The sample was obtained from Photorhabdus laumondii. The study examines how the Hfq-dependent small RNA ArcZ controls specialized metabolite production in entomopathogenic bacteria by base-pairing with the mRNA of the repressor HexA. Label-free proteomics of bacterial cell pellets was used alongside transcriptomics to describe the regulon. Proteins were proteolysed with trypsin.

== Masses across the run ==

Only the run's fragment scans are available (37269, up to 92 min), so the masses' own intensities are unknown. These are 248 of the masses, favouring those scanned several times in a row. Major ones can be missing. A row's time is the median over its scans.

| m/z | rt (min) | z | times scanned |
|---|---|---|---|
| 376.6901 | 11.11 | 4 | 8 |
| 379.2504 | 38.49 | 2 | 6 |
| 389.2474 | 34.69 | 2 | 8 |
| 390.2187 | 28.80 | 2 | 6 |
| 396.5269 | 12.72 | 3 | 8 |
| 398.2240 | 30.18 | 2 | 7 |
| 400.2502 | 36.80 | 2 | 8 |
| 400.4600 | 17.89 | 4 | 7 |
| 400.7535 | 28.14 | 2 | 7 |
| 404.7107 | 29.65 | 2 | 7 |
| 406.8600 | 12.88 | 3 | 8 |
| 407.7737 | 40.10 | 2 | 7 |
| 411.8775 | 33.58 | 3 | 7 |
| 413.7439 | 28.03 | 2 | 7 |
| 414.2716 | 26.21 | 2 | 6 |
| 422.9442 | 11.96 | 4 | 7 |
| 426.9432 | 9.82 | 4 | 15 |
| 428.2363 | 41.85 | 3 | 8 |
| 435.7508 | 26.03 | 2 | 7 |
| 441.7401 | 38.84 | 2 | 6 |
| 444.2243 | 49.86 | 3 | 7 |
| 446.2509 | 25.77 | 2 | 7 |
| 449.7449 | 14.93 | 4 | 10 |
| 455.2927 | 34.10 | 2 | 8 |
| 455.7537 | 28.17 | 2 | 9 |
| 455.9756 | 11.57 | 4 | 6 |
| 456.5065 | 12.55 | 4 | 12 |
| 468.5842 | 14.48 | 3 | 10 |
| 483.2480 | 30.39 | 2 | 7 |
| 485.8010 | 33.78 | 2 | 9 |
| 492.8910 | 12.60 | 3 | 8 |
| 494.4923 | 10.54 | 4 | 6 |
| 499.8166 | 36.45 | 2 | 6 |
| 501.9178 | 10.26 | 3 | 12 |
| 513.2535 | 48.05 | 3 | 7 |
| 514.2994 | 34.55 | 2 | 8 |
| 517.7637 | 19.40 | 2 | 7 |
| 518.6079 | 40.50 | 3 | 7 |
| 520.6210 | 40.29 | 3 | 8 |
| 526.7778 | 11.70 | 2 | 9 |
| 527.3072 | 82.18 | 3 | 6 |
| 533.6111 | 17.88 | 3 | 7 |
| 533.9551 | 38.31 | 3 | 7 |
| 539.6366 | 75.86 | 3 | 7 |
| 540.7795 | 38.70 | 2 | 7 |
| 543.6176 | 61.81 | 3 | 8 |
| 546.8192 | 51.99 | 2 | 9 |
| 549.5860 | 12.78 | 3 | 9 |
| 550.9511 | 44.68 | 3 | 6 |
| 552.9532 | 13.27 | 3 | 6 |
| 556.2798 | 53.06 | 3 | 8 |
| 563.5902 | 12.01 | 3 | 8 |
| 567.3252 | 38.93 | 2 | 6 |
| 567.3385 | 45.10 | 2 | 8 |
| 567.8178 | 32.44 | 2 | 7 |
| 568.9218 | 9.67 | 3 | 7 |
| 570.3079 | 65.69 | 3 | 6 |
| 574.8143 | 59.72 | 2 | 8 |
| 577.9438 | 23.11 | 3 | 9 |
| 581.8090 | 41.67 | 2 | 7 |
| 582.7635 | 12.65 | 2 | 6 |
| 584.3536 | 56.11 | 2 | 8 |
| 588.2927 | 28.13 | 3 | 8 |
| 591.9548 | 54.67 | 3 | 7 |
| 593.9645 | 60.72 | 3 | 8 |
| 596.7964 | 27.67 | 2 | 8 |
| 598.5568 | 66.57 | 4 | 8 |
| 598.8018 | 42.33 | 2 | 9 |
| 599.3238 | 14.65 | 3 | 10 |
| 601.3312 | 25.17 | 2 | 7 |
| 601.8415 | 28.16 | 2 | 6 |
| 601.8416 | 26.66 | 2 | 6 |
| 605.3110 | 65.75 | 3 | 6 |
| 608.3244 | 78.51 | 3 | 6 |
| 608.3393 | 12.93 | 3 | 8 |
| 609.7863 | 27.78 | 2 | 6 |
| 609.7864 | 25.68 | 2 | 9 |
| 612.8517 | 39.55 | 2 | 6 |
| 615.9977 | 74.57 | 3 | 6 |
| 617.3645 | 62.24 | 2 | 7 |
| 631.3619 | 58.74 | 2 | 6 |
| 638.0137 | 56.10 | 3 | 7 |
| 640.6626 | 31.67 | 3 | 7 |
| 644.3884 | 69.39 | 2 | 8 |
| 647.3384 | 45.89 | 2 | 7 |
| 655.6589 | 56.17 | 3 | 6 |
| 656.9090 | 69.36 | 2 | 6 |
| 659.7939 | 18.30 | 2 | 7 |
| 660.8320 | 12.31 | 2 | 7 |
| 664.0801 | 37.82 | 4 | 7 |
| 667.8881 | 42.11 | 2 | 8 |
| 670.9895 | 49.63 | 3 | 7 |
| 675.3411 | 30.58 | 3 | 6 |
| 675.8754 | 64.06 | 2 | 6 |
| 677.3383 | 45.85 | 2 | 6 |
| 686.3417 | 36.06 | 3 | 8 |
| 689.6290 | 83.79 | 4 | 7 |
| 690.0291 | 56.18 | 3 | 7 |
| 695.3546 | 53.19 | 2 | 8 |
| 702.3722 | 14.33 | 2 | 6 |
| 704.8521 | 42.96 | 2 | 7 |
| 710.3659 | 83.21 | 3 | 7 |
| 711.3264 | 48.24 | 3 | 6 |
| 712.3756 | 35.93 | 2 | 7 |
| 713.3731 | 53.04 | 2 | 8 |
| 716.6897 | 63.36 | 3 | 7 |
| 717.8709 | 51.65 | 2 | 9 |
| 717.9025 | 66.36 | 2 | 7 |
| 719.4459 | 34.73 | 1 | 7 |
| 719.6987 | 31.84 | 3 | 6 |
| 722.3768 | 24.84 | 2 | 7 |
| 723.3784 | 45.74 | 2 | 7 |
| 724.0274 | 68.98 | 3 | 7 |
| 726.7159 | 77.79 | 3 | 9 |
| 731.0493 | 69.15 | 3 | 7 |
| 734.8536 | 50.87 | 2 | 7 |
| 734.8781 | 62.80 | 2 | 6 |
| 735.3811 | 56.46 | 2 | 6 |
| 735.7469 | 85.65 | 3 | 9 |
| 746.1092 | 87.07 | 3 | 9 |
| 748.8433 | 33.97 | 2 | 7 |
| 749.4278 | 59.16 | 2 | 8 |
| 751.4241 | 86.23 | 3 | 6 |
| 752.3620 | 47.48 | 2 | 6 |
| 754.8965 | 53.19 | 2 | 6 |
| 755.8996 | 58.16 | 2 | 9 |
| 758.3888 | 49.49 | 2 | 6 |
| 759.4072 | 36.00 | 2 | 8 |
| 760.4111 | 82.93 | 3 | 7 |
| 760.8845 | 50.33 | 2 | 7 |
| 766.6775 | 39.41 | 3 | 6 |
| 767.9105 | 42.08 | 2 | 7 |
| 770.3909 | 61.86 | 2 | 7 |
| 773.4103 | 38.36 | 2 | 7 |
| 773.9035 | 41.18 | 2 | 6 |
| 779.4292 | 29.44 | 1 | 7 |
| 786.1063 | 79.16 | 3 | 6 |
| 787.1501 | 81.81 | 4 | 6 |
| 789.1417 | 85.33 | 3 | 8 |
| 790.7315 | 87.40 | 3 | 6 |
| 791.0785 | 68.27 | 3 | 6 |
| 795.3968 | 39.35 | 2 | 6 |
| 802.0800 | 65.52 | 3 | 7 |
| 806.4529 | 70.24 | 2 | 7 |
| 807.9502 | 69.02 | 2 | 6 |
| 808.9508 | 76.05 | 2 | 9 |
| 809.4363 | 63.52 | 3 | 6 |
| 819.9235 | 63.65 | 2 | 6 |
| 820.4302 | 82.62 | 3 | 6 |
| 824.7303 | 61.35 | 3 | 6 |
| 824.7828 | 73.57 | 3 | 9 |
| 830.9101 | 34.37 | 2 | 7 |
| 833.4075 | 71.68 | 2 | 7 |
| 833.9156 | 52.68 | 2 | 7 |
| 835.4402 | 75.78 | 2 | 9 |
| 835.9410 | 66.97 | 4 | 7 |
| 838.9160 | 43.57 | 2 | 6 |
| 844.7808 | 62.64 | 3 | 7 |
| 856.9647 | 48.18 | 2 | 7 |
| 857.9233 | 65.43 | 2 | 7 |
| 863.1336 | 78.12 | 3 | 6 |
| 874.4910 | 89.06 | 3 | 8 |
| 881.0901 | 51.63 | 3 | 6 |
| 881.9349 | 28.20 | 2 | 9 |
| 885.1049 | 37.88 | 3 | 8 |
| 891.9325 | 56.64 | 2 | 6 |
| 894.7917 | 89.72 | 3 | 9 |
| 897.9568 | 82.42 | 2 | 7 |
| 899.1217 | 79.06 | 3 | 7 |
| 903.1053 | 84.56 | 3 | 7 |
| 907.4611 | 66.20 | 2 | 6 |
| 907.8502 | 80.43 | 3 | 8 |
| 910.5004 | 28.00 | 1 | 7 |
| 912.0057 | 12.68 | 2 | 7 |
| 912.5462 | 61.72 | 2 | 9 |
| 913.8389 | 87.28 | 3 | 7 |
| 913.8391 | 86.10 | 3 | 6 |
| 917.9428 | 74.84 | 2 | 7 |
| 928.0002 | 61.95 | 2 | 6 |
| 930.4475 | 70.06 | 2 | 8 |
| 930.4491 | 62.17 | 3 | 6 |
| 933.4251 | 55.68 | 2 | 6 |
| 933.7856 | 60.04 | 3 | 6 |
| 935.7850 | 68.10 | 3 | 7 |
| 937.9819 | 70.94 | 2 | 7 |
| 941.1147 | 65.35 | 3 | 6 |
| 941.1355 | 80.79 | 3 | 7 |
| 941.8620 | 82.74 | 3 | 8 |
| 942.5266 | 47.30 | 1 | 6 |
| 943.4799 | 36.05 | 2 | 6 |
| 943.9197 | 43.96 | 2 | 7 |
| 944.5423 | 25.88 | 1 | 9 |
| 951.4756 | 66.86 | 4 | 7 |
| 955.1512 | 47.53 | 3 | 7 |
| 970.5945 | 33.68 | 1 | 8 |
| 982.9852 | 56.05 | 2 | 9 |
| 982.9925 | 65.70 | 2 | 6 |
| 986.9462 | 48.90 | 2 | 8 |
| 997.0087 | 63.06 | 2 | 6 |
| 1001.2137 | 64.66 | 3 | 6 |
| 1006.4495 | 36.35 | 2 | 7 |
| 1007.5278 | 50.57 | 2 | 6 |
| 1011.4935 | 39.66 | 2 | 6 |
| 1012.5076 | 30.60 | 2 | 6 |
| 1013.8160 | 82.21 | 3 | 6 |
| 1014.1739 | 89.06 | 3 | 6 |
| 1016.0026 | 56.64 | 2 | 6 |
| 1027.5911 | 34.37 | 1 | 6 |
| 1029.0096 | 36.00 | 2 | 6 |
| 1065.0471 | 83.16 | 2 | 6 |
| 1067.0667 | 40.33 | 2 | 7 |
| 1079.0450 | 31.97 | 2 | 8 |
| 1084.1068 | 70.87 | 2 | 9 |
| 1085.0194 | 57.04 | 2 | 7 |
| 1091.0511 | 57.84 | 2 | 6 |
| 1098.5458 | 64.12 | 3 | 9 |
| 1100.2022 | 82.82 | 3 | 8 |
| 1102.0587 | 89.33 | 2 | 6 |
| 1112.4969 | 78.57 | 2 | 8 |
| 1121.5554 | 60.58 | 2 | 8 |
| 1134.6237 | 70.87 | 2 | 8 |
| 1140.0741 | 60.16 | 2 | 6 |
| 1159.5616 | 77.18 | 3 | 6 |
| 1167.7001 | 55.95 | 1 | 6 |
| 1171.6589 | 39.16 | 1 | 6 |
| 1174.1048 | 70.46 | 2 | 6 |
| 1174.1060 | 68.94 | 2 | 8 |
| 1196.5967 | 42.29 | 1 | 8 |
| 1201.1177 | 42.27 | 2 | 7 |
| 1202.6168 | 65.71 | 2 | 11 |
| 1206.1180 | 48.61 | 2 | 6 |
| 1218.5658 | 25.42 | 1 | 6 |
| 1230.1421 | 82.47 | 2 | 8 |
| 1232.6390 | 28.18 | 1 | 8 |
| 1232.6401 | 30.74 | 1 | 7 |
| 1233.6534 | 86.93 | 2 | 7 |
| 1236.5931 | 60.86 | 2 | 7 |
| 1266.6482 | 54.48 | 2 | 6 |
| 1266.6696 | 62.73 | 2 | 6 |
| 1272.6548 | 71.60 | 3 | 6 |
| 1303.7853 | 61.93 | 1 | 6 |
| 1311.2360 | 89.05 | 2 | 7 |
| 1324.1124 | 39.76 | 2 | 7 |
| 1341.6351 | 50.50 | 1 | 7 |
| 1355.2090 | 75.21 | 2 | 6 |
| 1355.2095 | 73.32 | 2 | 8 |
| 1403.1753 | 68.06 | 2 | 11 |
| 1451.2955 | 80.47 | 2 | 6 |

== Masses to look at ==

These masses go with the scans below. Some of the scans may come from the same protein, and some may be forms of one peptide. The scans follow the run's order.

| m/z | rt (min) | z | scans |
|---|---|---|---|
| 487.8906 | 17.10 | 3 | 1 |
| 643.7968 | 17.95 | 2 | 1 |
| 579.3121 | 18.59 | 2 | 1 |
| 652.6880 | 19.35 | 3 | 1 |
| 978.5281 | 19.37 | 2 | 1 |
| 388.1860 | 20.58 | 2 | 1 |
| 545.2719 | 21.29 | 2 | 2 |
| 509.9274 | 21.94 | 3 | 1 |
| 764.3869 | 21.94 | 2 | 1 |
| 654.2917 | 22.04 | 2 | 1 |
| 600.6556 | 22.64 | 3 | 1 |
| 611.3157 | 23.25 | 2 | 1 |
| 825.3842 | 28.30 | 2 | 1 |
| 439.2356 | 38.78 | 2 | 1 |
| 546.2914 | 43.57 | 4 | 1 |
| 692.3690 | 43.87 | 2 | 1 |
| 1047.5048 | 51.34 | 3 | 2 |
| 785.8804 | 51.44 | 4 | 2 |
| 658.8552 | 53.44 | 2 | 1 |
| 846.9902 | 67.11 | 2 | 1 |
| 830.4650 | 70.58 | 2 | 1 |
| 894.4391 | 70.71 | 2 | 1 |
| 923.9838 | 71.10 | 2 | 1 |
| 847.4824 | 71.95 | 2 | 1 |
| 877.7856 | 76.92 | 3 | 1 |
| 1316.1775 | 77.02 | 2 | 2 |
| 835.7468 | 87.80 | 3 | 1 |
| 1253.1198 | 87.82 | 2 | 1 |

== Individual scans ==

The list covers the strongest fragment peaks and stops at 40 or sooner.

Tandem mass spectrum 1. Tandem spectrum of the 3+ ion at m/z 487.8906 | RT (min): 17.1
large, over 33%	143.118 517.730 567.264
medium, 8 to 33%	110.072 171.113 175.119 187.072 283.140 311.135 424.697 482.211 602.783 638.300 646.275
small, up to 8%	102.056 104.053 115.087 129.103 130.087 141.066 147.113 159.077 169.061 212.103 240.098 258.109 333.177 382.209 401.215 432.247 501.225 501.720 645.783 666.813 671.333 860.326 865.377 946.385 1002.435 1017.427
First choice: EGAAVADC(cam)MRPER
Match confidence: very strong
Source protein: UDP-glucose 6-dehydrogenase (GPY51_17430, A0A6L9JSA4)
Fragment annotation:
y1 175.119
y3 401.215
y6(2+) 424.697
y7(2+) 482.211
y8(2+) 517.730
y9(2+) 567.264
y10(2+) 602.783
y11(2+) 638.300
y12(2+) 666.813
b2 187.072
b3 258.109
y5-NH3 671.333
y7-NH3 946.385
y8-NH3 1017.427
b2-H2O 169.061
b3-H2O 240.098
b4-H2O 311.135
a1 102.056
a2 159.077
internal AV-CO 143.118
internal AV 171.113
imm M 104.053

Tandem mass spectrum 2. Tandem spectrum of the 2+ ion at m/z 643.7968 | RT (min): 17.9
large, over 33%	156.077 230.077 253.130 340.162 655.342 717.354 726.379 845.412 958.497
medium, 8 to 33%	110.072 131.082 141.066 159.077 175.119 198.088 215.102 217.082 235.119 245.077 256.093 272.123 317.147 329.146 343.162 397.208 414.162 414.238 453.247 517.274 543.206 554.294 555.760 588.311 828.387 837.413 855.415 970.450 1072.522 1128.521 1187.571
First choice: ASGTDEATTLSPH
Match confidence: very strong
Source protein: Large ribosomal subunit assembly factor BipA (typA, A0A6L9JPV0)
Fragment annotation:
y1 156.077
y2 253.130
y3 340.162
y4 453.247
y5 554.294
y6 655.342
y7 726.379
y8 855.415
y9 970.450
y11 1128.521
b2 159.077
b4 317.147
y2-H2O 235.119
y8-H2O 837.413
y11-H2O(2+) 555.760
b2-H2O 141.066
b3-H2O 198.088
b5-H2O 414.162
b6-H2O 543.206
a2 131.082
internal TD 217.082
internal DE 245.077
imm H 110.072

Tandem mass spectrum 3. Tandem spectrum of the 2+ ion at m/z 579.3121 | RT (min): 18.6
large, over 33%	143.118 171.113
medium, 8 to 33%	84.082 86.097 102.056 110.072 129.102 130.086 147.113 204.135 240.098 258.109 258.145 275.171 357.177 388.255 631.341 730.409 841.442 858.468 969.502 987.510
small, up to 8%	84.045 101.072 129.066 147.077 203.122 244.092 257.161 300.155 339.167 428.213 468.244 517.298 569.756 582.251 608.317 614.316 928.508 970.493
First choice: AVEQVNELQK
Match confidence: very strong
Source protein: UDP-glucose 6-dehydrogenase (GPY51_17430, A0A6L9JSA4)
Fragment annotation:
y1 147.113
y2 275.171
y3 388.255
y4 517.298
y5 631.341
y6 730.409
y7 858.468
y8 987.510
b2 171.113
b3 300.155
b4 428.213
y1-H2O 129.102
y1-NH3 130.086
y2-H2O 257.161
y2-NH3 258.145
y5-NH3 614.316
y7-NH3 841.442
y8-H2O 969.502
y8-NH3 970.493
a2 143.118
internal EQ-H2O 240.098
internal NE 244.092
internal EQ 258.109
internal VEQ-H2O 339.167
internal VEQ 357.177
imm E-H2O 84.045
imm K-NH3 84.082
imm L/I 86.097
imm Q 101.072
imm E 102.056

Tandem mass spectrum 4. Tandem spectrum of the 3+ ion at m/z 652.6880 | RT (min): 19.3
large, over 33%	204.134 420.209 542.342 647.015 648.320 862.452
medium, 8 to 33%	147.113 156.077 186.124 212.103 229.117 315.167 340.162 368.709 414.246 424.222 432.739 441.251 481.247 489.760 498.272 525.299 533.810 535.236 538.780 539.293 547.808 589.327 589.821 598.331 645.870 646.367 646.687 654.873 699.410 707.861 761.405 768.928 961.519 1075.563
First choice: RGTVKPNQNVTIIDSEGK
Match confidence: very strong
Source protein: Large ribosomal subunit assembly factor BipA (typA, A0A6L9JPV0)
Fragment annotation:
y1 147.113
y2 204.134
y4 420.209
y5 535.236
y6 648.320
y7 761.405
y8 862.452
y9 961.519
y10 1075.563
y13(2+) 707.861
b4 414.246
b5 542.342
b8(2+) 441.251
b9(2+) 498.272
b10(2+) 547.808
b11(2+) 598.331
b12(2+) 654.873
b14(2+) 768.928
y2-H2O 186.124
y3-H2O 315.167
b7-NH3(2+) 368.709
b8-NH3(2+) 432.739
b9-NH3(2+) 489.760
b10-NH3(2+) 539.293
b11-H2O(2+) 589.327
b11-NH3(2+) 589.821
b12-H2O(2+) 645.870
p-H2O(3+) 646.687
p-NH3(3+) 647.015
internal PN 212.103
internal ID 229.117
internal PNQ 340.162
b12-H2O(2+)+i 646.367

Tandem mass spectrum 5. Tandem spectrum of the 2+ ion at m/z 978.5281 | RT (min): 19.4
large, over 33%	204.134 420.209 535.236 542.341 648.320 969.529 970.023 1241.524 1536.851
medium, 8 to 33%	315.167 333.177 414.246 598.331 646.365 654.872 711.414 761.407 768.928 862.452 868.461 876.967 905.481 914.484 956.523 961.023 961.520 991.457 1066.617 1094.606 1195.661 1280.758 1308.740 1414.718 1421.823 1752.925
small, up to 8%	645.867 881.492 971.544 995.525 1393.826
The same neutral mass as scan 4, at another charge and at about the same time. Shared peaks include scan 4's b14(2+), y2, y4, y5, y6, y7, y8 and y9.
First choice: RGTVKPNQNVTIIDSEGK
Match confidence: very strong
Source protein: Large ribosomal subunit assembly factor BipA (typA, A0A6L9JPV0)
Fragment annotation:
y2 204.134
y3 333.177
y4 420.209
y5 535.236
y6 648.320
y7 761.407
y8 862.452
y9 961.520
y13 1414.718
b4 414.246
b5 542.341
b8 881.492
b10 1094.606
b11 1195.661
b11(2+) 598.331
b12 1308.740
b12(2+) 654.872
b13 1421.823
b13(2+) 711.414
b14 1536.851
b14(2+) 768.928
b16 1752.925
b16(2+) 876.967
b17(2+) 905.481
y3-H2O 315.167
b12-H2O(2+) 645.867
b12-NH3(2+) 646.365
a10 1066.617
a12 1280.758
a13 1393.826
p-H2O(2+) 969.529
p-NH3(2+) 970.023

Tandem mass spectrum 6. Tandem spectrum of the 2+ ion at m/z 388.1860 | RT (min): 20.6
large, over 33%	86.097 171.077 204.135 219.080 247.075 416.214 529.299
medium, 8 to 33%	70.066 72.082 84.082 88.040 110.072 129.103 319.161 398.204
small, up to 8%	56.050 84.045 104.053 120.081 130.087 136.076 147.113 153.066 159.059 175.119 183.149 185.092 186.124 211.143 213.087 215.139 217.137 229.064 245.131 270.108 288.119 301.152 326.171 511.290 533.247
First choice: DMLPDGK
Match confidence: very strong
Source protein: Large ribosomal subunit assembly factor BipA (typA, A0A6L9JPV0)
Fragment annotation:
y1 147.113
y2 204.135
y3 319.161
y4 416.214
y5 529.299
b2 247.075
y1-H2O 129.103
y1-NH3 130.087
y2-H2O 186.124
y3-H2O 301.152
y4-H2O 398.204
y5-H2O 511.290
b2-H2O 229.064
a1 88.040
a2 219.080
internal LP-CO 183.149
internal PD-CO 185.092
internal LP 211.143
internal PD 213.087
internal ML-CO 217.137
internal ML 245.131
internal PDG 270.108
internal LPD 326.171
imm P 70.066
imm K-NH3 84.082
imm L/I 86.097
imm M 104.053

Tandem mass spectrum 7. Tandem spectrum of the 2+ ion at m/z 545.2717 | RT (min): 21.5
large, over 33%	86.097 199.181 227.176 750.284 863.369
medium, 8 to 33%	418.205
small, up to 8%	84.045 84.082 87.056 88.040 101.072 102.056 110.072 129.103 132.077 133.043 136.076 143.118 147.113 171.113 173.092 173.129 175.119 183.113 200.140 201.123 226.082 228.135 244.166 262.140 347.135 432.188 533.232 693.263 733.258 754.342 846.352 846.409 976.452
First choice: IIIGC(cam)DNER
Match confidence: very strong
Source protein: UDP-glucose 6-dehydrogenase (GPY51_17430, A0A6L9JSA4)
Fragment annotation:
y1 175.119
y3 418.205
y4 533.232
y5 693.263
y5(2+) 347.135
y6 750.284
y7 863.369
y7(2+) 432.188
y8 976.452
b2 227.176
y6-NH3 733.258
a2 199.181
internal IG-CO 143.118
internal IG 171.113
imm E-H2O 84.045
imm L/I 86.097
imm N 87.056
imm D 88.040
imm E 102.056
imm C(cam) 133.043

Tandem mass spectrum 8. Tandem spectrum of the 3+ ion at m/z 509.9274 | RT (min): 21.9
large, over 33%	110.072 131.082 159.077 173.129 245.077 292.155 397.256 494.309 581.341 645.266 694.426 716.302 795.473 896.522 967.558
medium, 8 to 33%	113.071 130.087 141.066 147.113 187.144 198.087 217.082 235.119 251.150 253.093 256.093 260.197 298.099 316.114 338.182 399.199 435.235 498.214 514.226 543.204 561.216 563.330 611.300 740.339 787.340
Against scan 2, this peptide measures about 241.18 Da heavier. Shared peaks include scan 2's b2. Moved by the same mass: that scan's y1 to 397.256 (y3 here), y2 to 494.309 (y4 here), y3 to 581.341 (y5 here), y4 to 694.426 (y6 here), y5 to 795.473 (y7 here).
First choice: ASGTDEATTLSPHIK
Match confidence: very strong
Source protein: Large ribosomal subunit assembly factor BipA (typA, A0A6L9JPV0)
Fragment annotation:
y1 147.113
y2 260.197
y3 397.256
y4 494.309
y5 581.341
y6 694.426
y7 795.473
y8 896.522
y9 967.558
b2 159.077
b6 561.216
y1-NH3 130.087
y5-H2O 563.330
b2-H2O 141.066
b3-H2O 198.087
b6-H2O 543.204
a2 131.082
internal TD 217.082
internal PH 235.119
internal DE 245.077
internal HI 251.150
internal DEA-H2O 298.099
internal DEA 316.114
internal LSPH 435.235
imm H 110.072
Probably mixed in: SIHC(cam)LEAAMDHDK, charge 3, m/z 509.56; its peaks: b3 338.182, y3 399.199, b4 498.214, y4 514.226, b5 611.300, y5 645.266, y6 716.302, b6 740.339, y7 787.340

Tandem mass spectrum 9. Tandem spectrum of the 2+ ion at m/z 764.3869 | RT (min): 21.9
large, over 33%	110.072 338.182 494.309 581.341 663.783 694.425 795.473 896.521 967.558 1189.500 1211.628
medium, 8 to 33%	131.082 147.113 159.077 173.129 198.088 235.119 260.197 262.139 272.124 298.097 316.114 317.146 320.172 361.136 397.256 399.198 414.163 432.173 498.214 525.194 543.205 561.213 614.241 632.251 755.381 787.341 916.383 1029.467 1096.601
The same neutral mass as scan 8, at another charge and at about the same time. Shared peaks include that scan's y2, y3, y4, y5, y6, y7, y8 and y9.
First choice: ASGTDEATTLSPHIK
Match confidence: very strong
Source protein: Large ribosomal subunit assembly factor BipA (typA, A0A6L9JPV0)
Fragment annotation:
y1 147.113
y2 260.197
y3 397.256
y4 494.309
y5 581.341
y6 694.425
y7 795.473
y8 896.521
y9 967.558
y10 1096.601
y11 1211.628
b2 159.077
b4 317.146
b5 432.173
b6 561.213
b7 632.251
b3-H2O 198.088
b5-H2O 414.163
b6-H2O 543.205
b7-H2O 614.241
a2 131.082
p-H2O(2+) 755.381
internal PH 235.119
internal DEA 316.114
internal SGTD 361.136
imm H 110.072
Probably mixed in: SIHC(cam)LEAAMDHDK, charge 2, m/z 763.84; its peaks: y2 262.139, b3 338.182, y3 399.198, b4 498.214, y7 787.341, y8 916.383, y9 1029.467, y10 1189.500

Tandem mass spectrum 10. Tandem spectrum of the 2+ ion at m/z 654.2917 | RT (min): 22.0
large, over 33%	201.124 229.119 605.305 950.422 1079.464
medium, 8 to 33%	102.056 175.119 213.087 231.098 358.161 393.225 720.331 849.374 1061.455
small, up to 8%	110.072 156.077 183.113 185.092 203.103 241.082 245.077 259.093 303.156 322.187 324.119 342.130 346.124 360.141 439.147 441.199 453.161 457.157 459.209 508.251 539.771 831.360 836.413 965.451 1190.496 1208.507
First choice: VEETEDPDAFR
Match confidence: very strong
Source protein: Large ribosomal subunit assembly factor BipA (typA, A0A6L9JPV0)
Fragment annotation:
y1 175.119
y2 322.187
y3 393.225
y4 508.251
y5 605.305
y5(2+) 303.156
y6 720.331
y7 849.374
y8 950.422
y9 1079.464
y10 1208.507
b2 229.119
b3 358.161
b4 459.209
y7-H2O 831.360
y9-H2O 1061.455
y10-H2O 1190.496
b4-H2O 441.199
a2 201.124
internal DP-CO 185.092
internal ET-CO 203.103
internal DP 213.087
internal ET 231.098
internal EE-H2O 241.082
internal ED 245.077
internal EE 259.093
internal EDP-H2O 324.119
internal EDP 342.130
internal TED 346.124
internal EET 360.141
internal EDPD 457.157
imm E 102.056

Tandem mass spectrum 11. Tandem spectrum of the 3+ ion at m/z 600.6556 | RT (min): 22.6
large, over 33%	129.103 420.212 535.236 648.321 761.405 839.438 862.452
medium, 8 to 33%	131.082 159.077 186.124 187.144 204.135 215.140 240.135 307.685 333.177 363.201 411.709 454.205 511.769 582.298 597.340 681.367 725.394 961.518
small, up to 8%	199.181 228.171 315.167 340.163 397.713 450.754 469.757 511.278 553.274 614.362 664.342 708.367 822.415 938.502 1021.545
Compared with scan 5, the neutral mass is about 156.10 Da lighter. The peaks in common include that scan's y2, y3, y4, y5, y6, y7, y8 and y9. Shifted by that mass: that scan's b8 to 725.394 (b7 here), b10 to 938.502 (b9 here).
First choice: GTVKPNQNVTIIDSEGK
Match confidence: very strong
Source protein: Large ribosomal subunit assembly factor BipA (typA, A0A6L9JPV0)
Fragment annotation:
y2 204.135
y3 333.177
y4 420.212
y5 535.236
y6 648.321
y7 761.405
y8 862.452
y9 961.518
b2 159.077
b6 597.340
b7 725.394
b7(2+) 363.201
b8 839.438
b9 938.502
b9(2+) 469.757
y1-H2O 129.103
y2-H2O 186.124
y3-H2O 315.167
b3-H2O 240.135
b7-NH3 708.367
b8-NH3 822.415
b8-NH3(2+) 411.709
b10-H2O 1021.545
b10-H2O(2+) 511.278
b10-NH3(2+) 511.769
a2 131.082
internal TI-CO 187.144
internal TI 215.140
internal VK 228.171
internal PNQ 340.163
internal PNQN 454.205
internal PNQNV 553.274

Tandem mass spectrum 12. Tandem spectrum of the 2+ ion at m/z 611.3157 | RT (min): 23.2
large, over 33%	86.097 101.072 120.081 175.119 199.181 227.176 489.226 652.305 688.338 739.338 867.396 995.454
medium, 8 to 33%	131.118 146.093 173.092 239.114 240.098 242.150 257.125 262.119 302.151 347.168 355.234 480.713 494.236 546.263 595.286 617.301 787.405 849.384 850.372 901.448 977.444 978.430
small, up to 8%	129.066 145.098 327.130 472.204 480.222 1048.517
First choice: LLQQSGTFGDR
Match confidence: very strong
Source protein: Large ribosomal subunit assembly factor BipA (typA, A0A6L9JPV0)
Fragment annotation:
y1 175.119
y3 347.168
y4 494.236
y5 595.286
y6 652.305
y7 739.338
y8 867.396
y9 995.454
b2 227.176
b3 355.234
y8-H2O 849.384
y8-NH3 850.372
y9-H2O 977.444
y9-NH3 978.430
y9-H2O(2+) 489.226
y10-NH3(2+) 546.263
a2 199.181
internal LQ 242.150
internal QQ 257.125
imm L/I 86.097
imm Q 101.072
imm F 120.081

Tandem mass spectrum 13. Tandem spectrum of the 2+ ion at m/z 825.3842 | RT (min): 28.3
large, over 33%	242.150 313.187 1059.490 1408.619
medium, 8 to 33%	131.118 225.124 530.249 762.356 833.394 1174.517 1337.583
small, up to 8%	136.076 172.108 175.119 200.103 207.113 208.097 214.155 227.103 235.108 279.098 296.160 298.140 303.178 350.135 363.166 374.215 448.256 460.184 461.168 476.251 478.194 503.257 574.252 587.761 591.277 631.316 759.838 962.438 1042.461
First choice: IQAYDPEAMQEAQR
Match confidence: very strong
Source protein: UDP-glucose 6-dehydrogenase (GPY51_17430, A0A6L9JSA4)
Fragment annotation:
y1 175.119
y2 303.178
y3 374.215
y4 503.257
y5 631.316
y6 762.356
y7 833.394
y8 962.438
y9 1059.490
y9(2+) 530.249
y10 1174.517
y10(2+) 587.761
y11 1337.583
y12 1408.619
b2 242.150
b3 313.187
b4 476.251
b5 591.277
y9-NH3 1042.461
y13-H2O(2+) 759.838
b2-NH3 225.124
b3-NH3 296.160
b5-NH3 574.252
a2 214.155
a4 448.256
internal QA-CO 172.108
internal QA 200.103
internal AY-CO 207.113
internal PE 227.103
internal AY 235.108
internal YD 279.098
internal PEA 298.140
internal AYD 350.135
internal QAY 363.166
internal EAMQ 460.184
internal QAYD 478.194
imm Y 136.076

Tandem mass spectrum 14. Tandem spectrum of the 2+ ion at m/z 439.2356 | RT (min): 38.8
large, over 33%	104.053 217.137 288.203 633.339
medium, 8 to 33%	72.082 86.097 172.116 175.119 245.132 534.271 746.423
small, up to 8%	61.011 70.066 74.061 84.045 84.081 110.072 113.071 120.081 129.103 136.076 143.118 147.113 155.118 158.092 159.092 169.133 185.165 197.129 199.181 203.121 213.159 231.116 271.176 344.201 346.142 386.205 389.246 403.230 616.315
First choice: MIVMDIR
Match confidence: very strong
Source protein: UDP-glucose 6-dehydrogenase (GPY51_17430, A0A6L9JSA4)
Fragment annotation:
y1 175.119
y2 288.203
y3 403.230
y4 534.271
y5 633.339
y6 746.423
b2 245.132
b3 344.201
y1-NH3 158.092
y2-NH3 271.176
y3-NH3 386.205
y5-NH3 616.315
a2 217.137
internal IV-CO 185.165
internal VM-CO 203.121
internal IV 213.159
internal VM 231.116
internal VMD 346.142
imm V 72.082
imm L/I 86.097
imm M 104.053

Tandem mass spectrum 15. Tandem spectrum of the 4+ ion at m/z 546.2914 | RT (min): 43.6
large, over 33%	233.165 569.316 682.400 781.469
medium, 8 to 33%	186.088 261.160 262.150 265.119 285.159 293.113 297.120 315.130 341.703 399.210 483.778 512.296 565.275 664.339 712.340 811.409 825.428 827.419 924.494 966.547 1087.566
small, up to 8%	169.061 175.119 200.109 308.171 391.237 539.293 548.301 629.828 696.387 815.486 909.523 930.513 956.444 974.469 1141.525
First choice: LFLGHGAEVYEGQVIGIHSR
Match confidence: very strong
Source protein: Large ribosomal subunit assembly factor BipA (typA, A0A6L9JPV0)
Fragment annotation:
y1 175.119
y2 262.150
y3 399.210
y3(2+) 200.109
y4 512.296
y5 569.316
y5(2+) 285.159
y6 682.400
y6(2+) 341.703
y7 781.469
y7(2+) 391.237
y8 909.523
y9 966.547
y9(2+) 483.778
y10(2+) 548.301
y11(2+) 629.828
b2 261.160
b7 696.387
b8 825.428
b9 924.494
b10 1087.566
y10-H2O(2+) 539.293
b16-NH3(2+) 827.419
a2 233.165
internal GQ 186.088
internal YE-CO 265.119
internal YE 293.113
internal EGQ-H2O 297.120
internal LGH 308.171
internal EGQ 315.130

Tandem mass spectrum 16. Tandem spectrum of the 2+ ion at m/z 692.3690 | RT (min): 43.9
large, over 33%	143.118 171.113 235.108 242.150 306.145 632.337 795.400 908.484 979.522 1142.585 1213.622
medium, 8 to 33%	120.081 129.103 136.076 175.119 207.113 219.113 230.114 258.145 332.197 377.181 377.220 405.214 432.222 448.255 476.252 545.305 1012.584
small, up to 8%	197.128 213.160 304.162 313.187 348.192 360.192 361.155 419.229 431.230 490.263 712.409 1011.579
First choice: AVAYALYSLQER
Match confidence: very strong
Source protein: Large ribosomal subunit assembly factor BipA (typA, A0A6L9JPV0)
Fragment annotation:
y1 175.119
y2 304.162
y3 432.222
y4 545.305
y5 632.337
y6 795.400
y7 908.484
y8 979.522
y8(2+) 490.263
y9 1142.585
y10 1213.622
b2 171.113
b3 242.150
b4 405.214
b5 476.252
a2 143.118
a4 377.220
a5 448.255
internal AY-CO 207.113
internal AY 235.108
internal AYA 306.145
internal YAL 348.192
internal AYAL 419.229
imm Y 136.076

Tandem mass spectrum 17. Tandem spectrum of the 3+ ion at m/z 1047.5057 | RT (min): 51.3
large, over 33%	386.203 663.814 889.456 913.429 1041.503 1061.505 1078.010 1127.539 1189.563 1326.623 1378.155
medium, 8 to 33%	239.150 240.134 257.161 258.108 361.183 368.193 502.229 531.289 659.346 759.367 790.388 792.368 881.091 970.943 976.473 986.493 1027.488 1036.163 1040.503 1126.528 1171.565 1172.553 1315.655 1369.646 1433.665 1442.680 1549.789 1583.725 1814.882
First choice: KQEPFEQVTLDIEEQHQGDVMQGLGER
Match confidence: very strong
Source protein: Large ribosomal subunit assembly factor BipA (typA, A0A6L9JPV0)
Fragment annotation:
y3 361.183
y5 531.289
y6 659.346
y7 790.388
y8 889.456
y10 1061.505
y11 1189.563
y12 1326.623
y12(2+) 663.814
y14 1583.725
y14(2+) 792.368
y16(2+) 913.429
y17(2+) 970.943
y18(2+) 1027.488
y19(2+) 1078.010
y20(2+) 1127.539
y24(2+) 1378.155
y25(2+) 1442.680
b2 257.161
b3 386.203
b6 759.367
b8 986.493
b11 1315.655
b15 1814.882
b16(2+) 976.473
b17(2+) 1040.503
b19(2+) 1126.528
y24-NH3(2+) 1369.646
y25-H2O(2+) 1433.665
b2-H2O 239.150
b2-NH3 240.134
b3-H2O 368.193
p-H2O(3+) 1041.503
internal QE 258.108
internal QEPF 502.229

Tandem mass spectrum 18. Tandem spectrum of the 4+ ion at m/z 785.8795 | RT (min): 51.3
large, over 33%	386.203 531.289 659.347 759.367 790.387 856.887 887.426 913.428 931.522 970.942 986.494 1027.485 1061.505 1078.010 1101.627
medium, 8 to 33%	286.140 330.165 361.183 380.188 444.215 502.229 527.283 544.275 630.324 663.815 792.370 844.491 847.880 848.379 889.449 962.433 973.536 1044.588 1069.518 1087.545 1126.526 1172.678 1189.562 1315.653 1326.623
The same neutral mass as scan 17, in a different charge state and at about the same time. Recurring here: that scan's y11, y12, y12(2+), y14(2+), y16(2+), y17(2+), y18(2+) and y19(2+).
First choice: KQEPFEQVTLDIEEQHQGDVMQGLGER
Match confidence: very strong
Source protein: Large ribosomal subunit assembly factor BipA (typA, A0A6L9JPV0)
Fragment annotation:
y3 361.183
y5 531.289
y6 659.347
y7 790.387
y8 889.449
y10 1061.505
y11 1189.562
y12 1326.623
y12(2+) 663.815
y14(2+) 792.370
y15(2+) 856.887
y16(2+) 913.428
y17(2+) 970.942
y18(2+) 1027.485
y19(2+) 1078.010
b3 386.203
b5 630.324
b6 759.367
b6(2+) 380.188
b7 887.426
b7(2+) 444.215
b8 986.494
b9 1087.545
b9(2+) 544.275
b11 1315.653
b19(2+) 1126.526
y15-H2O(2+) 847.880
y15-NH3(2+) 848.379
y17-NH3(2+) 962.433
internal TLD 330.165
internal QEPF 502.229

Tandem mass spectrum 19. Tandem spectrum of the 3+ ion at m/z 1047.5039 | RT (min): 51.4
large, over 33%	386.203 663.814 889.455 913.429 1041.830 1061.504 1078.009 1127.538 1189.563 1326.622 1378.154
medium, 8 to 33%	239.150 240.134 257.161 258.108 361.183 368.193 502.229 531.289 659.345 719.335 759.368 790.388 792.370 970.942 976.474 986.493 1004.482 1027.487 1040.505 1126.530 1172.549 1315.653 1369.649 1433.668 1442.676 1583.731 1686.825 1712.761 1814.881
Same neutral mass as scan 18, in a different charge state and at about the same time. The peaks in common include that scan's y11, y12, y12(2+), y14(2+), y16(2+), y17(2+), y18(2+) and y19(2+).
First choice: KQEPFEQVTLDIEEQHQGDVMQGLGER
Match confidence: very strong
Source protein: Large ribosomal subunit assembly factor BipA (typA, A0A6L9JPV0)
Fragment annotation:
y3 361.183
y5 531.289
y6 659.345
y7 790.388
y8 889.455
y9 1004.482
y10 1061.504
y11 1189.563
y12 1326.622
y12(2+) 663.814
y14 1583.731
y14(2+) 792.370
y15 1712.761
y16(2+) 913.429
y17(2+) 970.942
y18(2+) 1027.487
y19(2+) 1078.009
y20(2+) 1127.538
y24(2+) 1378.154
y25(2+) 1442.676
b2 257.161
b3 386.203
b6 759.368
b8 986.493
b11 1315.653
b14 1686.825
b15 1814.881
b16(2+) 976.474
b17(2+) 1040.505
b19(2+) 1126.530
y13-NH3(2+) 719.335
y24-NH3(2+) 1369.649
y25-H2O(2+) 1433.668
b2-H2O 239.150
b2-NH3 240.134
b3-H2O 368.193
p-NH3(3+) 1041.830
internal QE 258.108
internal QEPF 502.229

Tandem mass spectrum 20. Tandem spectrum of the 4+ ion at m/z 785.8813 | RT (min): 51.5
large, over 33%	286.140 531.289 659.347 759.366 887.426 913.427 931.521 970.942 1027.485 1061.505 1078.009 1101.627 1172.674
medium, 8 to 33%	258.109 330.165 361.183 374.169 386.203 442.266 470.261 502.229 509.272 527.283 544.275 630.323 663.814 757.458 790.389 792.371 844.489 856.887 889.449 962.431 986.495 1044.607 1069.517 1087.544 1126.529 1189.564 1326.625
The same neutral mass as scan 17, in a different charge state and at about the same time. Recurring here: that scan's y11, y12, y12(2+), y14(2+), y16(2+), y17(2+), y18(2+) and y19(2+).
First choice: KQEPFEQVTLDIEEQHQGDVMQGLGER
Match confidence: very strong
Source protein: Large ribosomal subunit assembly factor BipA (typA, A0A6L9JPV0)
Fragment annotation:
y3 361.183
y5 531.289
y6 659.347
y7 790.389
y8 889.449
y10 1061.505
y11 1189.564
y12 1326.625
y12(2+) 663.814
y14(2+) 792.371
y15(2+) 856.887
y16(2+) 913.427
y17(2+) 970.942
y18(2+) 1027.485
y19(2+) 1078.009
b3 386.203
b5 630.323
b6 759.366
b7 887.426
b8 986.495
b9 1087.544
b9(2+) 544.275
b19(2+) 1126.529
y17-NH3(2+) 962.431
internal QE 258.109
internal TLD 330.165
internal EPF 374.169
internal QVTL 442.266
internal QEPF 502.229

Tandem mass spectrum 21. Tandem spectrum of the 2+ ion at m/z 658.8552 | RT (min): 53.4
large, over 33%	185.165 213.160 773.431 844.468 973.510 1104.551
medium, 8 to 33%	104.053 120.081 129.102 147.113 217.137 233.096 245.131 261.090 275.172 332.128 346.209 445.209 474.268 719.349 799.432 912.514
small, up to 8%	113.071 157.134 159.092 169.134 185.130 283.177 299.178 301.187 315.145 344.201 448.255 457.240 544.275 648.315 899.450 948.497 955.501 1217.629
First choice: VLMEALWQAGAK
Match confidence: very strong
Source protein: UDP-glucose 6-dehydrogenase (GPY51_17430, A0A6L9JSA4)
Fragment annotation:
y1 147.113
y3 275.172
y4 346.209
y5 474.268
y7 773.431
y8 844.468
y9 973.510
y10 1104.551
y11 1217.629
b2 213.160
b3 344.201
b5 544.275
y1-H2O 129.102
y5-NH3 457.240
y9-H2O 955.501
a2 185.165
internal AL-CO 157.134
internal AL 185.130
internal LM-CO 217.137
internal ME-CO 233.096
internal LM 245.131
internal ME 261.090
internal WQ 315.145
internal MEA 332.128
internal LMEA 445.209
imm M 104.053
imm W 159.092

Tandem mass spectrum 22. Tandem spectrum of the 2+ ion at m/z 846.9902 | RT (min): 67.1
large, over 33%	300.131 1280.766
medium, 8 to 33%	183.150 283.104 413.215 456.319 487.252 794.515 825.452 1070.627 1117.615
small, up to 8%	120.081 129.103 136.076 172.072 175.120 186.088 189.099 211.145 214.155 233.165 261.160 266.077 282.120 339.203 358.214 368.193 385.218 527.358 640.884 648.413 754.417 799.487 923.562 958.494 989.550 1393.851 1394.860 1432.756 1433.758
First choice: NGQIPIFEPGLAPLVK
Match confidence: very strong
Source protein: UDP-glucose 6-dehydrogenase (GPY51_17430, A0A6L9JSA4)
Fragment annotation:
y4 456.319
y5 527.358
y8 794.515
y9 923.562
y10 1070.627
y12 1280.766
y12(2+) 640.884
y13 1393.851
b2 172.072
b3 300.131
b4 413.215
y1-H2O 129.103
b3-H2O 282.120
b3-NH3 283.104
a4 385.218
internal IP-CO 183.150
internal GQ 186.088
internal IP 211.145
internal IF-CO 233.165
internal IF 261.160
internal QIP 339.203
internal PIF 358.214
internal PIFE 487.252
imm F 120.081
y13+i 1394.860

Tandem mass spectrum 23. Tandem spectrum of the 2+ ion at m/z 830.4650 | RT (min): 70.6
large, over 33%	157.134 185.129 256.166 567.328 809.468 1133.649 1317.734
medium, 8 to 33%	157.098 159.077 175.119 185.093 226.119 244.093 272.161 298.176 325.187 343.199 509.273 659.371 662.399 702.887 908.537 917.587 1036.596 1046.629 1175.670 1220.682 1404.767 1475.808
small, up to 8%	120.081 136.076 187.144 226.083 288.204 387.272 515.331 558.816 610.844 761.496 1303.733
First choice: ALASPSPQVFFQVLR
Match confidence: very strong
Source protein: Multifunctional CCA protein (cca, Q7MAZ9)
Fragment annotation:
y1 175.119
y2 288.204
y3 387.272
y4 515.331
y5 662.399
y6 809.468
y7 908.537
y8 1036.596
y9 1133.649
y9(2+) 567.328
y10 1220.682
y10(2+) 610.844
y11 1317.734
y11(2+) 659.371
y12 1404.767
y12(2+) 702.887
y13 1475.808
b2 185.129
b3 256.166
b4 343.199
y9-NH3(2+) 558.816
b4-H2O 325.187
b6-H2O 509.273
a2 157.134
internal SP-CO 157.098
internal AS 159.077
internal SP 185.093
internal PQ 226.119
internal LAS 272.161
imm F 120.081
Probably mixed in: ENIQEEGVIQFLLK, charge 2, m/z 830.45; its peaks: b2 244.093, y6 761.496, y8 917.587, y9 1046.629, y10 1175.670, y11 1303.733

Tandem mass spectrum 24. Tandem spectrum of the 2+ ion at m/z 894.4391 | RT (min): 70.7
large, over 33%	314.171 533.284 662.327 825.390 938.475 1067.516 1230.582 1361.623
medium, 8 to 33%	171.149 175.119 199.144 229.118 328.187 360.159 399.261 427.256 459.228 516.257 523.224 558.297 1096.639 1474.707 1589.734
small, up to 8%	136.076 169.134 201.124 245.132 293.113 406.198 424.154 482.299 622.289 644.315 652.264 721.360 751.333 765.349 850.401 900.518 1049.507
First choice: VVDLMYELYEPFNR
Match confidence: very strong
Source protein: UDP-glucose 6-dehydrogenase (GPY51_17430, A0A6L9JSA4)
Fragment annotation:
y1 175.119
y4 533.284
y5 662.327
y6 825.390
y7 938.475
y8 1067.516
y9 1230.582
y10 1361.623
y11 1474.707
y12 1589.734
b2 199.144
b3 314.171
b4 427.256
b5 558.297
b6 721.360
b7 850.401
y4-NH3 516.257
y5-H2O 644.315
y8-H2O 1049.507
a2 171.149
a4 399.261
internal DL-CO 201.124
internal DL 229.118
internal LM 245.132
internal YE 293.113
internal VDL 328.187
internal DLM 360.159
internal YEL 406.198
internal MYE 424.154
internal VDLM 459.228
internal DLMY 523.224
imm Y 136.076

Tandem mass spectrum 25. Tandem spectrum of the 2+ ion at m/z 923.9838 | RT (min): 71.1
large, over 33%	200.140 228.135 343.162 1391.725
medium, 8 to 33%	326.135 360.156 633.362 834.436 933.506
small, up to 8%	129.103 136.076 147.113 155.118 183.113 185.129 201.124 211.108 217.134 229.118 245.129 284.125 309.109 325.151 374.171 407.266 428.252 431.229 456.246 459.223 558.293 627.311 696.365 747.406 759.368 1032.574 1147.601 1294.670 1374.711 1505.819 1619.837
First choice: NIDIPFDVVSNPEFLK
Match confidence: very strong
Source protein: UDP-glucose 6-dehydrogenase (GPY51_17430, A0A6L9JSA4)
Fragment annotation:
y1 147.113
y3 407.266
y5 633.362
y6 747.406
y7 834.436
y8 933.506
y9 1032.574
y10 1147.601
y11 1294.670
y12 1391.725
y12(2+) 696.365
y14 1619.837
b2 228.135
b3 343.162
b4 456.246
y1-H2O 129.103
b2-NH3 211.108
b3-H2O 325.151
b3-NH3 326.135
a2 200.140
a4 428.252
internal ID-CO 201.124
internal PF-CO 217.134
internal ID 229.118
internal PF 245.129
internal PFD 360.156
internal PEF 374.171
internal PFDV 459.223
internal PFDVV 558.293

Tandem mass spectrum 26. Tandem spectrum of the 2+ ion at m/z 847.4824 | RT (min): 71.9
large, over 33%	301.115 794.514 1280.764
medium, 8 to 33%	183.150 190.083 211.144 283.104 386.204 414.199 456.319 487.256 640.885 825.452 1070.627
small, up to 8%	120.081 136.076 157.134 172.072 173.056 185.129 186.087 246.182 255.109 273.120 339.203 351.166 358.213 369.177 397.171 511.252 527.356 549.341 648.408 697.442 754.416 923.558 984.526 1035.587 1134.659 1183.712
Relative to scan 22, this peptide measures about 0.98 Da heavier. The peaks in common include that scan's y4, y5, y8, y9, y10, y12 and y12(2+). Moved by the same mass: that scan's b2 to 173.056, b3 to 301.115, b4 to 414.199.
First choice: N(deam)GQIPIFEPGLAPLVK
Match confidence: strong
Source protein: UDP-glucose 6-dehydrogenase (GPY51_17430, A0A6L9JSA4)
Fragment annotation:
y2 246.182
y4 456.319
y5 527.356
y8 794.514
y9 923.558
y10 1070.627
y11 1183.712
y12 1280.764
y12(2+) 640.885
b2 173.056
b3 301.115
b4 414.199
b5 511.252
b3-H2O 283.104
b4-NH3 397.171
a3 273.120
a4 386.204
internal LA-CO 157.134
internal IP-CO 183.150
internal LA 185.129
internal GQ 186.087
internal IP 211.144
internal QIP 339.203
internal PIF 358.213
internal PIFE 487.256
internal PGLAPL 549.341
imm F 120.081

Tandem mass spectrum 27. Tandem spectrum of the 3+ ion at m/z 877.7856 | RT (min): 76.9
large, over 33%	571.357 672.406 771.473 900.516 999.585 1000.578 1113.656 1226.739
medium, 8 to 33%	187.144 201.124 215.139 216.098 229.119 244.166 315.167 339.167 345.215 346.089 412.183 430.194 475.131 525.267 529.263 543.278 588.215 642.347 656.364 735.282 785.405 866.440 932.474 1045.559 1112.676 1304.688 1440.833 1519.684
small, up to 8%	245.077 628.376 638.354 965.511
First choice: TLEQALEFIDDDELVEVTPVSIR
Match confidence: very strong
Source protein: Large ribosomal subunit assembly factor BipA (typA, A0A6L9JPV0)
Fragment annotation:
y5 571.357
y6 672.406
y7 771.473
y8 900.516
y9 999.585
y10 1112.676
b2 215.139
b5 543.278
b6 656.364
b7 785.405
b8 932.474
b9 1045.559
b13 1519.684
b5-H2O 525.267
b6-H2O 638.354
a2 187.144
a6 628.376
internal VT 201.124
internal ID 229.119
internal DE 245.077
internal DDD 346.089
internal DDDE 475.131
Probably mixed in: SGAVDVIIVDSVAALTPK, charge 2, m/z 878.00; its peaks: b3 216.098, y2 244.166, b4 315.167, y3 345.215, b5 430.194, b6 529.263, b7 642.347, y10 1000.578, y11 1113.656, y12 1226.739, y14 1440.833

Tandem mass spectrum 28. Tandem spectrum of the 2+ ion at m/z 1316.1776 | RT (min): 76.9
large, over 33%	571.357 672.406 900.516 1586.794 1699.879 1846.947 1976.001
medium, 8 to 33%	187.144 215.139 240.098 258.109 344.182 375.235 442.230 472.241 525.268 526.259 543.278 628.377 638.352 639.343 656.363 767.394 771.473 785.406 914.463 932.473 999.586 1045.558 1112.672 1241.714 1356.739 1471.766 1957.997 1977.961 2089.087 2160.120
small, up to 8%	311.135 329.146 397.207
The same neutral mass as scan 27, in a different charge state and at about the same time. The peaks in common include scan 27's b8, b9, y5, y6, y7, y8, y9 and y10.
First choice: TLEQALEFIDDDELVEVTPVSIR
Match confidence: very strong
Source protein: Large ribosomal subunit assembly factor BipA (typA, A0A6L9JPV0)
Fragment annotation:
y3 375.235
y5 571.357
y6 672.406
y7 771.473
y8 900.516
y9 999.586
y10 1112.672
y11 1241.714
y12 1356.739
y13 1471.766
y14 1586.794
y15 1699.879
y16 1846.947
y17 1976.001
y18 2089.087
y19 2160.120
b2 215.139
b3 344.182
b4 472.241
b5 543.278
b6 656.363
b7 785.406
b8 932.473
b9 1045.558
b5-H2O 525.268
b6-H2O 638.352
b7-H2O 767.394
b8-H2O 914.463
a2 187.144
a6 628.377
internal EQ-H2O 240.098
internal EQ 258.109
internal EQA-H2O 311.135
internal EQA 329.146
internal LEQA 442.230

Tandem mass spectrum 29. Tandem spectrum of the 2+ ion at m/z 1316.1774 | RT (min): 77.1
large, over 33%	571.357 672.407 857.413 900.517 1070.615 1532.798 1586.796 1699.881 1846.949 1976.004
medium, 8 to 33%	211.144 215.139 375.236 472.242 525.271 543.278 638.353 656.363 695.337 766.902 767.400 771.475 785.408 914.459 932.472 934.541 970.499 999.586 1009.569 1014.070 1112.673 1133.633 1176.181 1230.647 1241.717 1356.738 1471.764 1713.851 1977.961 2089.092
The same precursor as scan 28 and at about the same time. The peaks in common include scan 28's y11, y12, y13, y14, y15, y16, y17 and y18.
First choice: TLEQALEFIDDDELVEVTPVSIR
Match confidence: very strong
Source protein: Large ribosomal subunit assembly factor BipA (typA, A0A6L9JPV0)
Fragment annotation:
y3 375.236
y5 571.357
y6 672.407
y7 771.475
y8 900.517
y9 999.586
y10 1112.673
y11 1241.717
y12 1356.738
y13 1471.764
y14 1586.796
y15 1699.881
y16 1846.949
y17 1976.004
y18 2089.092
b2 215.139
b4 472.242
b5 543.278
b6 656.363
b7 785.408
b8 932.472
b5-H2O 525.271
b6-H2O 638.353
b7-H2O 767.400
b8-H2O 914.459

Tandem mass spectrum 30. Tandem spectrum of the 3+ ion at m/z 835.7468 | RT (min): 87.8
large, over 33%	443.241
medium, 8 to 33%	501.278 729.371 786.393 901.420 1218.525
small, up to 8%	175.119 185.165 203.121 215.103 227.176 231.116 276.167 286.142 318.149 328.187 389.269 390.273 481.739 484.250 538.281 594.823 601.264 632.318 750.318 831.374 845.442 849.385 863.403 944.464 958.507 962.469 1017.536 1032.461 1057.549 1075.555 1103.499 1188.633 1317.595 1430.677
First choice: VMSMVDSVLLLVDAMDGPMPQTR
Match confidence: very strong
Source protein: Large ribosomal subunit assembly factor BipA (typA, A0A6L9JPV0)
Fragment annotation:
y1 175.119
y2 276.167
y4 501.278
y5 632.318
y6 729.371
y7 786.393
y8 901.420
y9 1032.461
y10 1103.499
y11 1218.525
y12 1317.595
y13 1430.677
b2 231.116
b3 318.149
b7 750.318
b8 849.385
b9 962.469
b10 1075.555
b11 1188.633
y4-NH3 484.250
b8-H2O 831.374
b9-H2O 944.464
b10-H2O 1057.549
a2 203.121
internal VD 215.103
internal LL 227.176
internal VDA 286.142
internal LVD 328.187

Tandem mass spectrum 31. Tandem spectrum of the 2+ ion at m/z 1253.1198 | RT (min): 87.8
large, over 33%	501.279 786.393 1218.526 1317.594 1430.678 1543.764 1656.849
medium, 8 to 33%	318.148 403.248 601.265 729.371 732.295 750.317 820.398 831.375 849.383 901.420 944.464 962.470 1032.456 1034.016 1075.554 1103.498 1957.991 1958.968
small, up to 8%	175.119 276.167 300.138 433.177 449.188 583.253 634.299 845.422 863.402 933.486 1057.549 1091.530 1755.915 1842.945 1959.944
The same neutral mass as scan 30, in a different charge state and at about the same time. Shared peaks include scan 30's y6, y7, y8, y9, y10, y11, y12 and y13.
First choice: VMSMVDSVLLLVDAMDGPMPQTR
Match confidence: very strong
Source protein: Large ribosomal subunit assembly factor BipA (typA, A0A6L9JPV0)
Fragment annotation:
y1 175.119
y2 276.167
y4 501.279
y6 729.371
y7 786.393
y8 901.420
y9 1032.456
y10 1103.498
y11 1218.526
y12 1317.594
y13 1430.678
y14 1543.764
y15 1656.849
y16 1755.915
y17 1842.945
y18 1957.991
b3 318.148
b4 449.188
b7 750.317
b8 849.383
b9 962.470
b10 1075.554
b3-H2O 300.138
b8-H2O 831.375
b9-H2O 944.464
b10-H2O 1057.549
internal SMVD 433.177
y18+i 1958.968
y18+2i 1959.944

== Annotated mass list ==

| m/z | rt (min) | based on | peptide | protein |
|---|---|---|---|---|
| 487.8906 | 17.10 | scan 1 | EGAAVADC(cam)MRPER | UDP-glucose 6-dehydrogenase (A0A6L9JSA4) |
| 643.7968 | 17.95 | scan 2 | ASGTDEATTLSPH | typA |
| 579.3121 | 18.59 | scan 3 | AVEQVNELQK | UDP-glucose 6-dehydrogenase (A0A6L9JSA4) |
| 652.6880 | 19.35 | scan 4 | RGTVKPNQNVTIIDSEGK | typA |
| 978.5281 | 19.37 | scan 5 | RGTVKPNQNVTIIDSEGK | typA |
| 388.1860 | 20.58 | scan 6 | DMLPDGK | typA |
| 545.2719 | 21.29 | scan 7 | IIIGC(cam)DNER | UDP-glucose 6-dehydrogenase (A0A6L9JSA4) |
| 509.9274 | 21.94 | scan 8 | ASGTDEATTLSPHIK | typA |
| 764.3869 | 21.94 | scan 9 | ASGTDEATTLSPHIK | typA |
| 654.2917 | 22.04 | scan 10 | VEETEDPDAFR | typA |
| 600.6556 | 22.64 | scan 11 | GTVKPNQNVTIIDSEGK | typA |
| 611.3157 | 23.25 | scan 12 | LLQQSGTFGDR | typA |
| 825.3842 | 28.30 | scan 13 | IQAYDPEAMQEAQR | UDP-glucose 6-dehydrogenase (A0A6L9JSA4) |
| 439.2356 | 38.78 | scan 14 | MIVMDIR | UDP-glucose 6-dehydrogenase (A0A6L9JSA4) |
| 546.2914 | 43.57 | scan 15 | LFLGHGAEVYEGQVIGIHSR | typA |
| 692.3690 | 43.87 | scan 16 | AVAYALYSLQER | typA |
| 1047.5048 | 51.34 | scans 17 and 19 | KQEPFEQVTLDIEEQHQGDVMQGLGER | typA |
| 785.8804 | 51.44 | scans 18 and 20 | KQEPFEQVTLDIEEQHQGDVMQGLGER | typA |
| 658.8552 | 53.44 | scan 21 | VLMEALWQAGAK | UDP-glucose 6-dehydrogenase (A0A6L9JSA4) |
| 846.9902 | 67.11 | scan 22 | NGQIPIFEPGLAPLVK | UDP-glucose 6-dehydrogenase (A0A6L9JSA4) |
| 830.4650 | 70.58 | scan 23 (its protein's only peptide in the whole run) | ALASPSPQVFFQVLR | cca (rests on one peptide) |
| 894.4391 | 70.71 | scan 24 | VVDLMYELYEPFNR | UDP-glucose 6-dehydrogenase (A0A6L9JSA4) |
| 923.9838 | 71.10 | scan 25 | NIDIPFDVVSNPEFLK | UDP-glucose 6-dehydrogenase (A0A6L9JSA4) |
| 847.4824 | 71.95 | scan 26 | N(deam)GQIPIFEPGLAPLVK | UDP-glucose 6-dehydrogenase (A0A6L9JSA4) |
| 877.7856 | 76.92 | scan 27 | TLEQALEFIDDDELVEVTPVSIR | typA |
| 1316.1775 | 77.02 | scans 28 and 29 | TLEQALEFIDDDELVEVTPVSIR | typA |
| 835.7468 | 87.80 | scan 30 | VMSMVDSVLLLVDAMDGPMPQTR | typA |
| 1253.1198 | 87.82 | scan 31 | VMSMVDSVLLLVDAMDGPMPQTR | typA |

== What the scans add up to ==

- Scans 1, 3, 7, 13, 14, 21, 22, 24, 25 and 26: 9 peptides of UDP-glucose 6-dehydrogenase (GPY51_17430, A0A6L9JSA4). These scans cover residues 41-56, 142-193, 198-204, 290-299 and 340-365 of its 447 residues.
- Scans 2, 4, 5, 6, 8, 9, 10, 11, 12, 15, 16, 17, 18, 19, 20, 27, 28, 29, 30 and 31: 12 peptides of Large ribosomal subunit assembly factor BipA (typA, A0A6L9JPV0). These scans cover residues 31-41, 94-116, 234-251, 353-363, 402-428, 434-440, 502-513, 516-535, 554-568 and 570-592 of its 612 residues.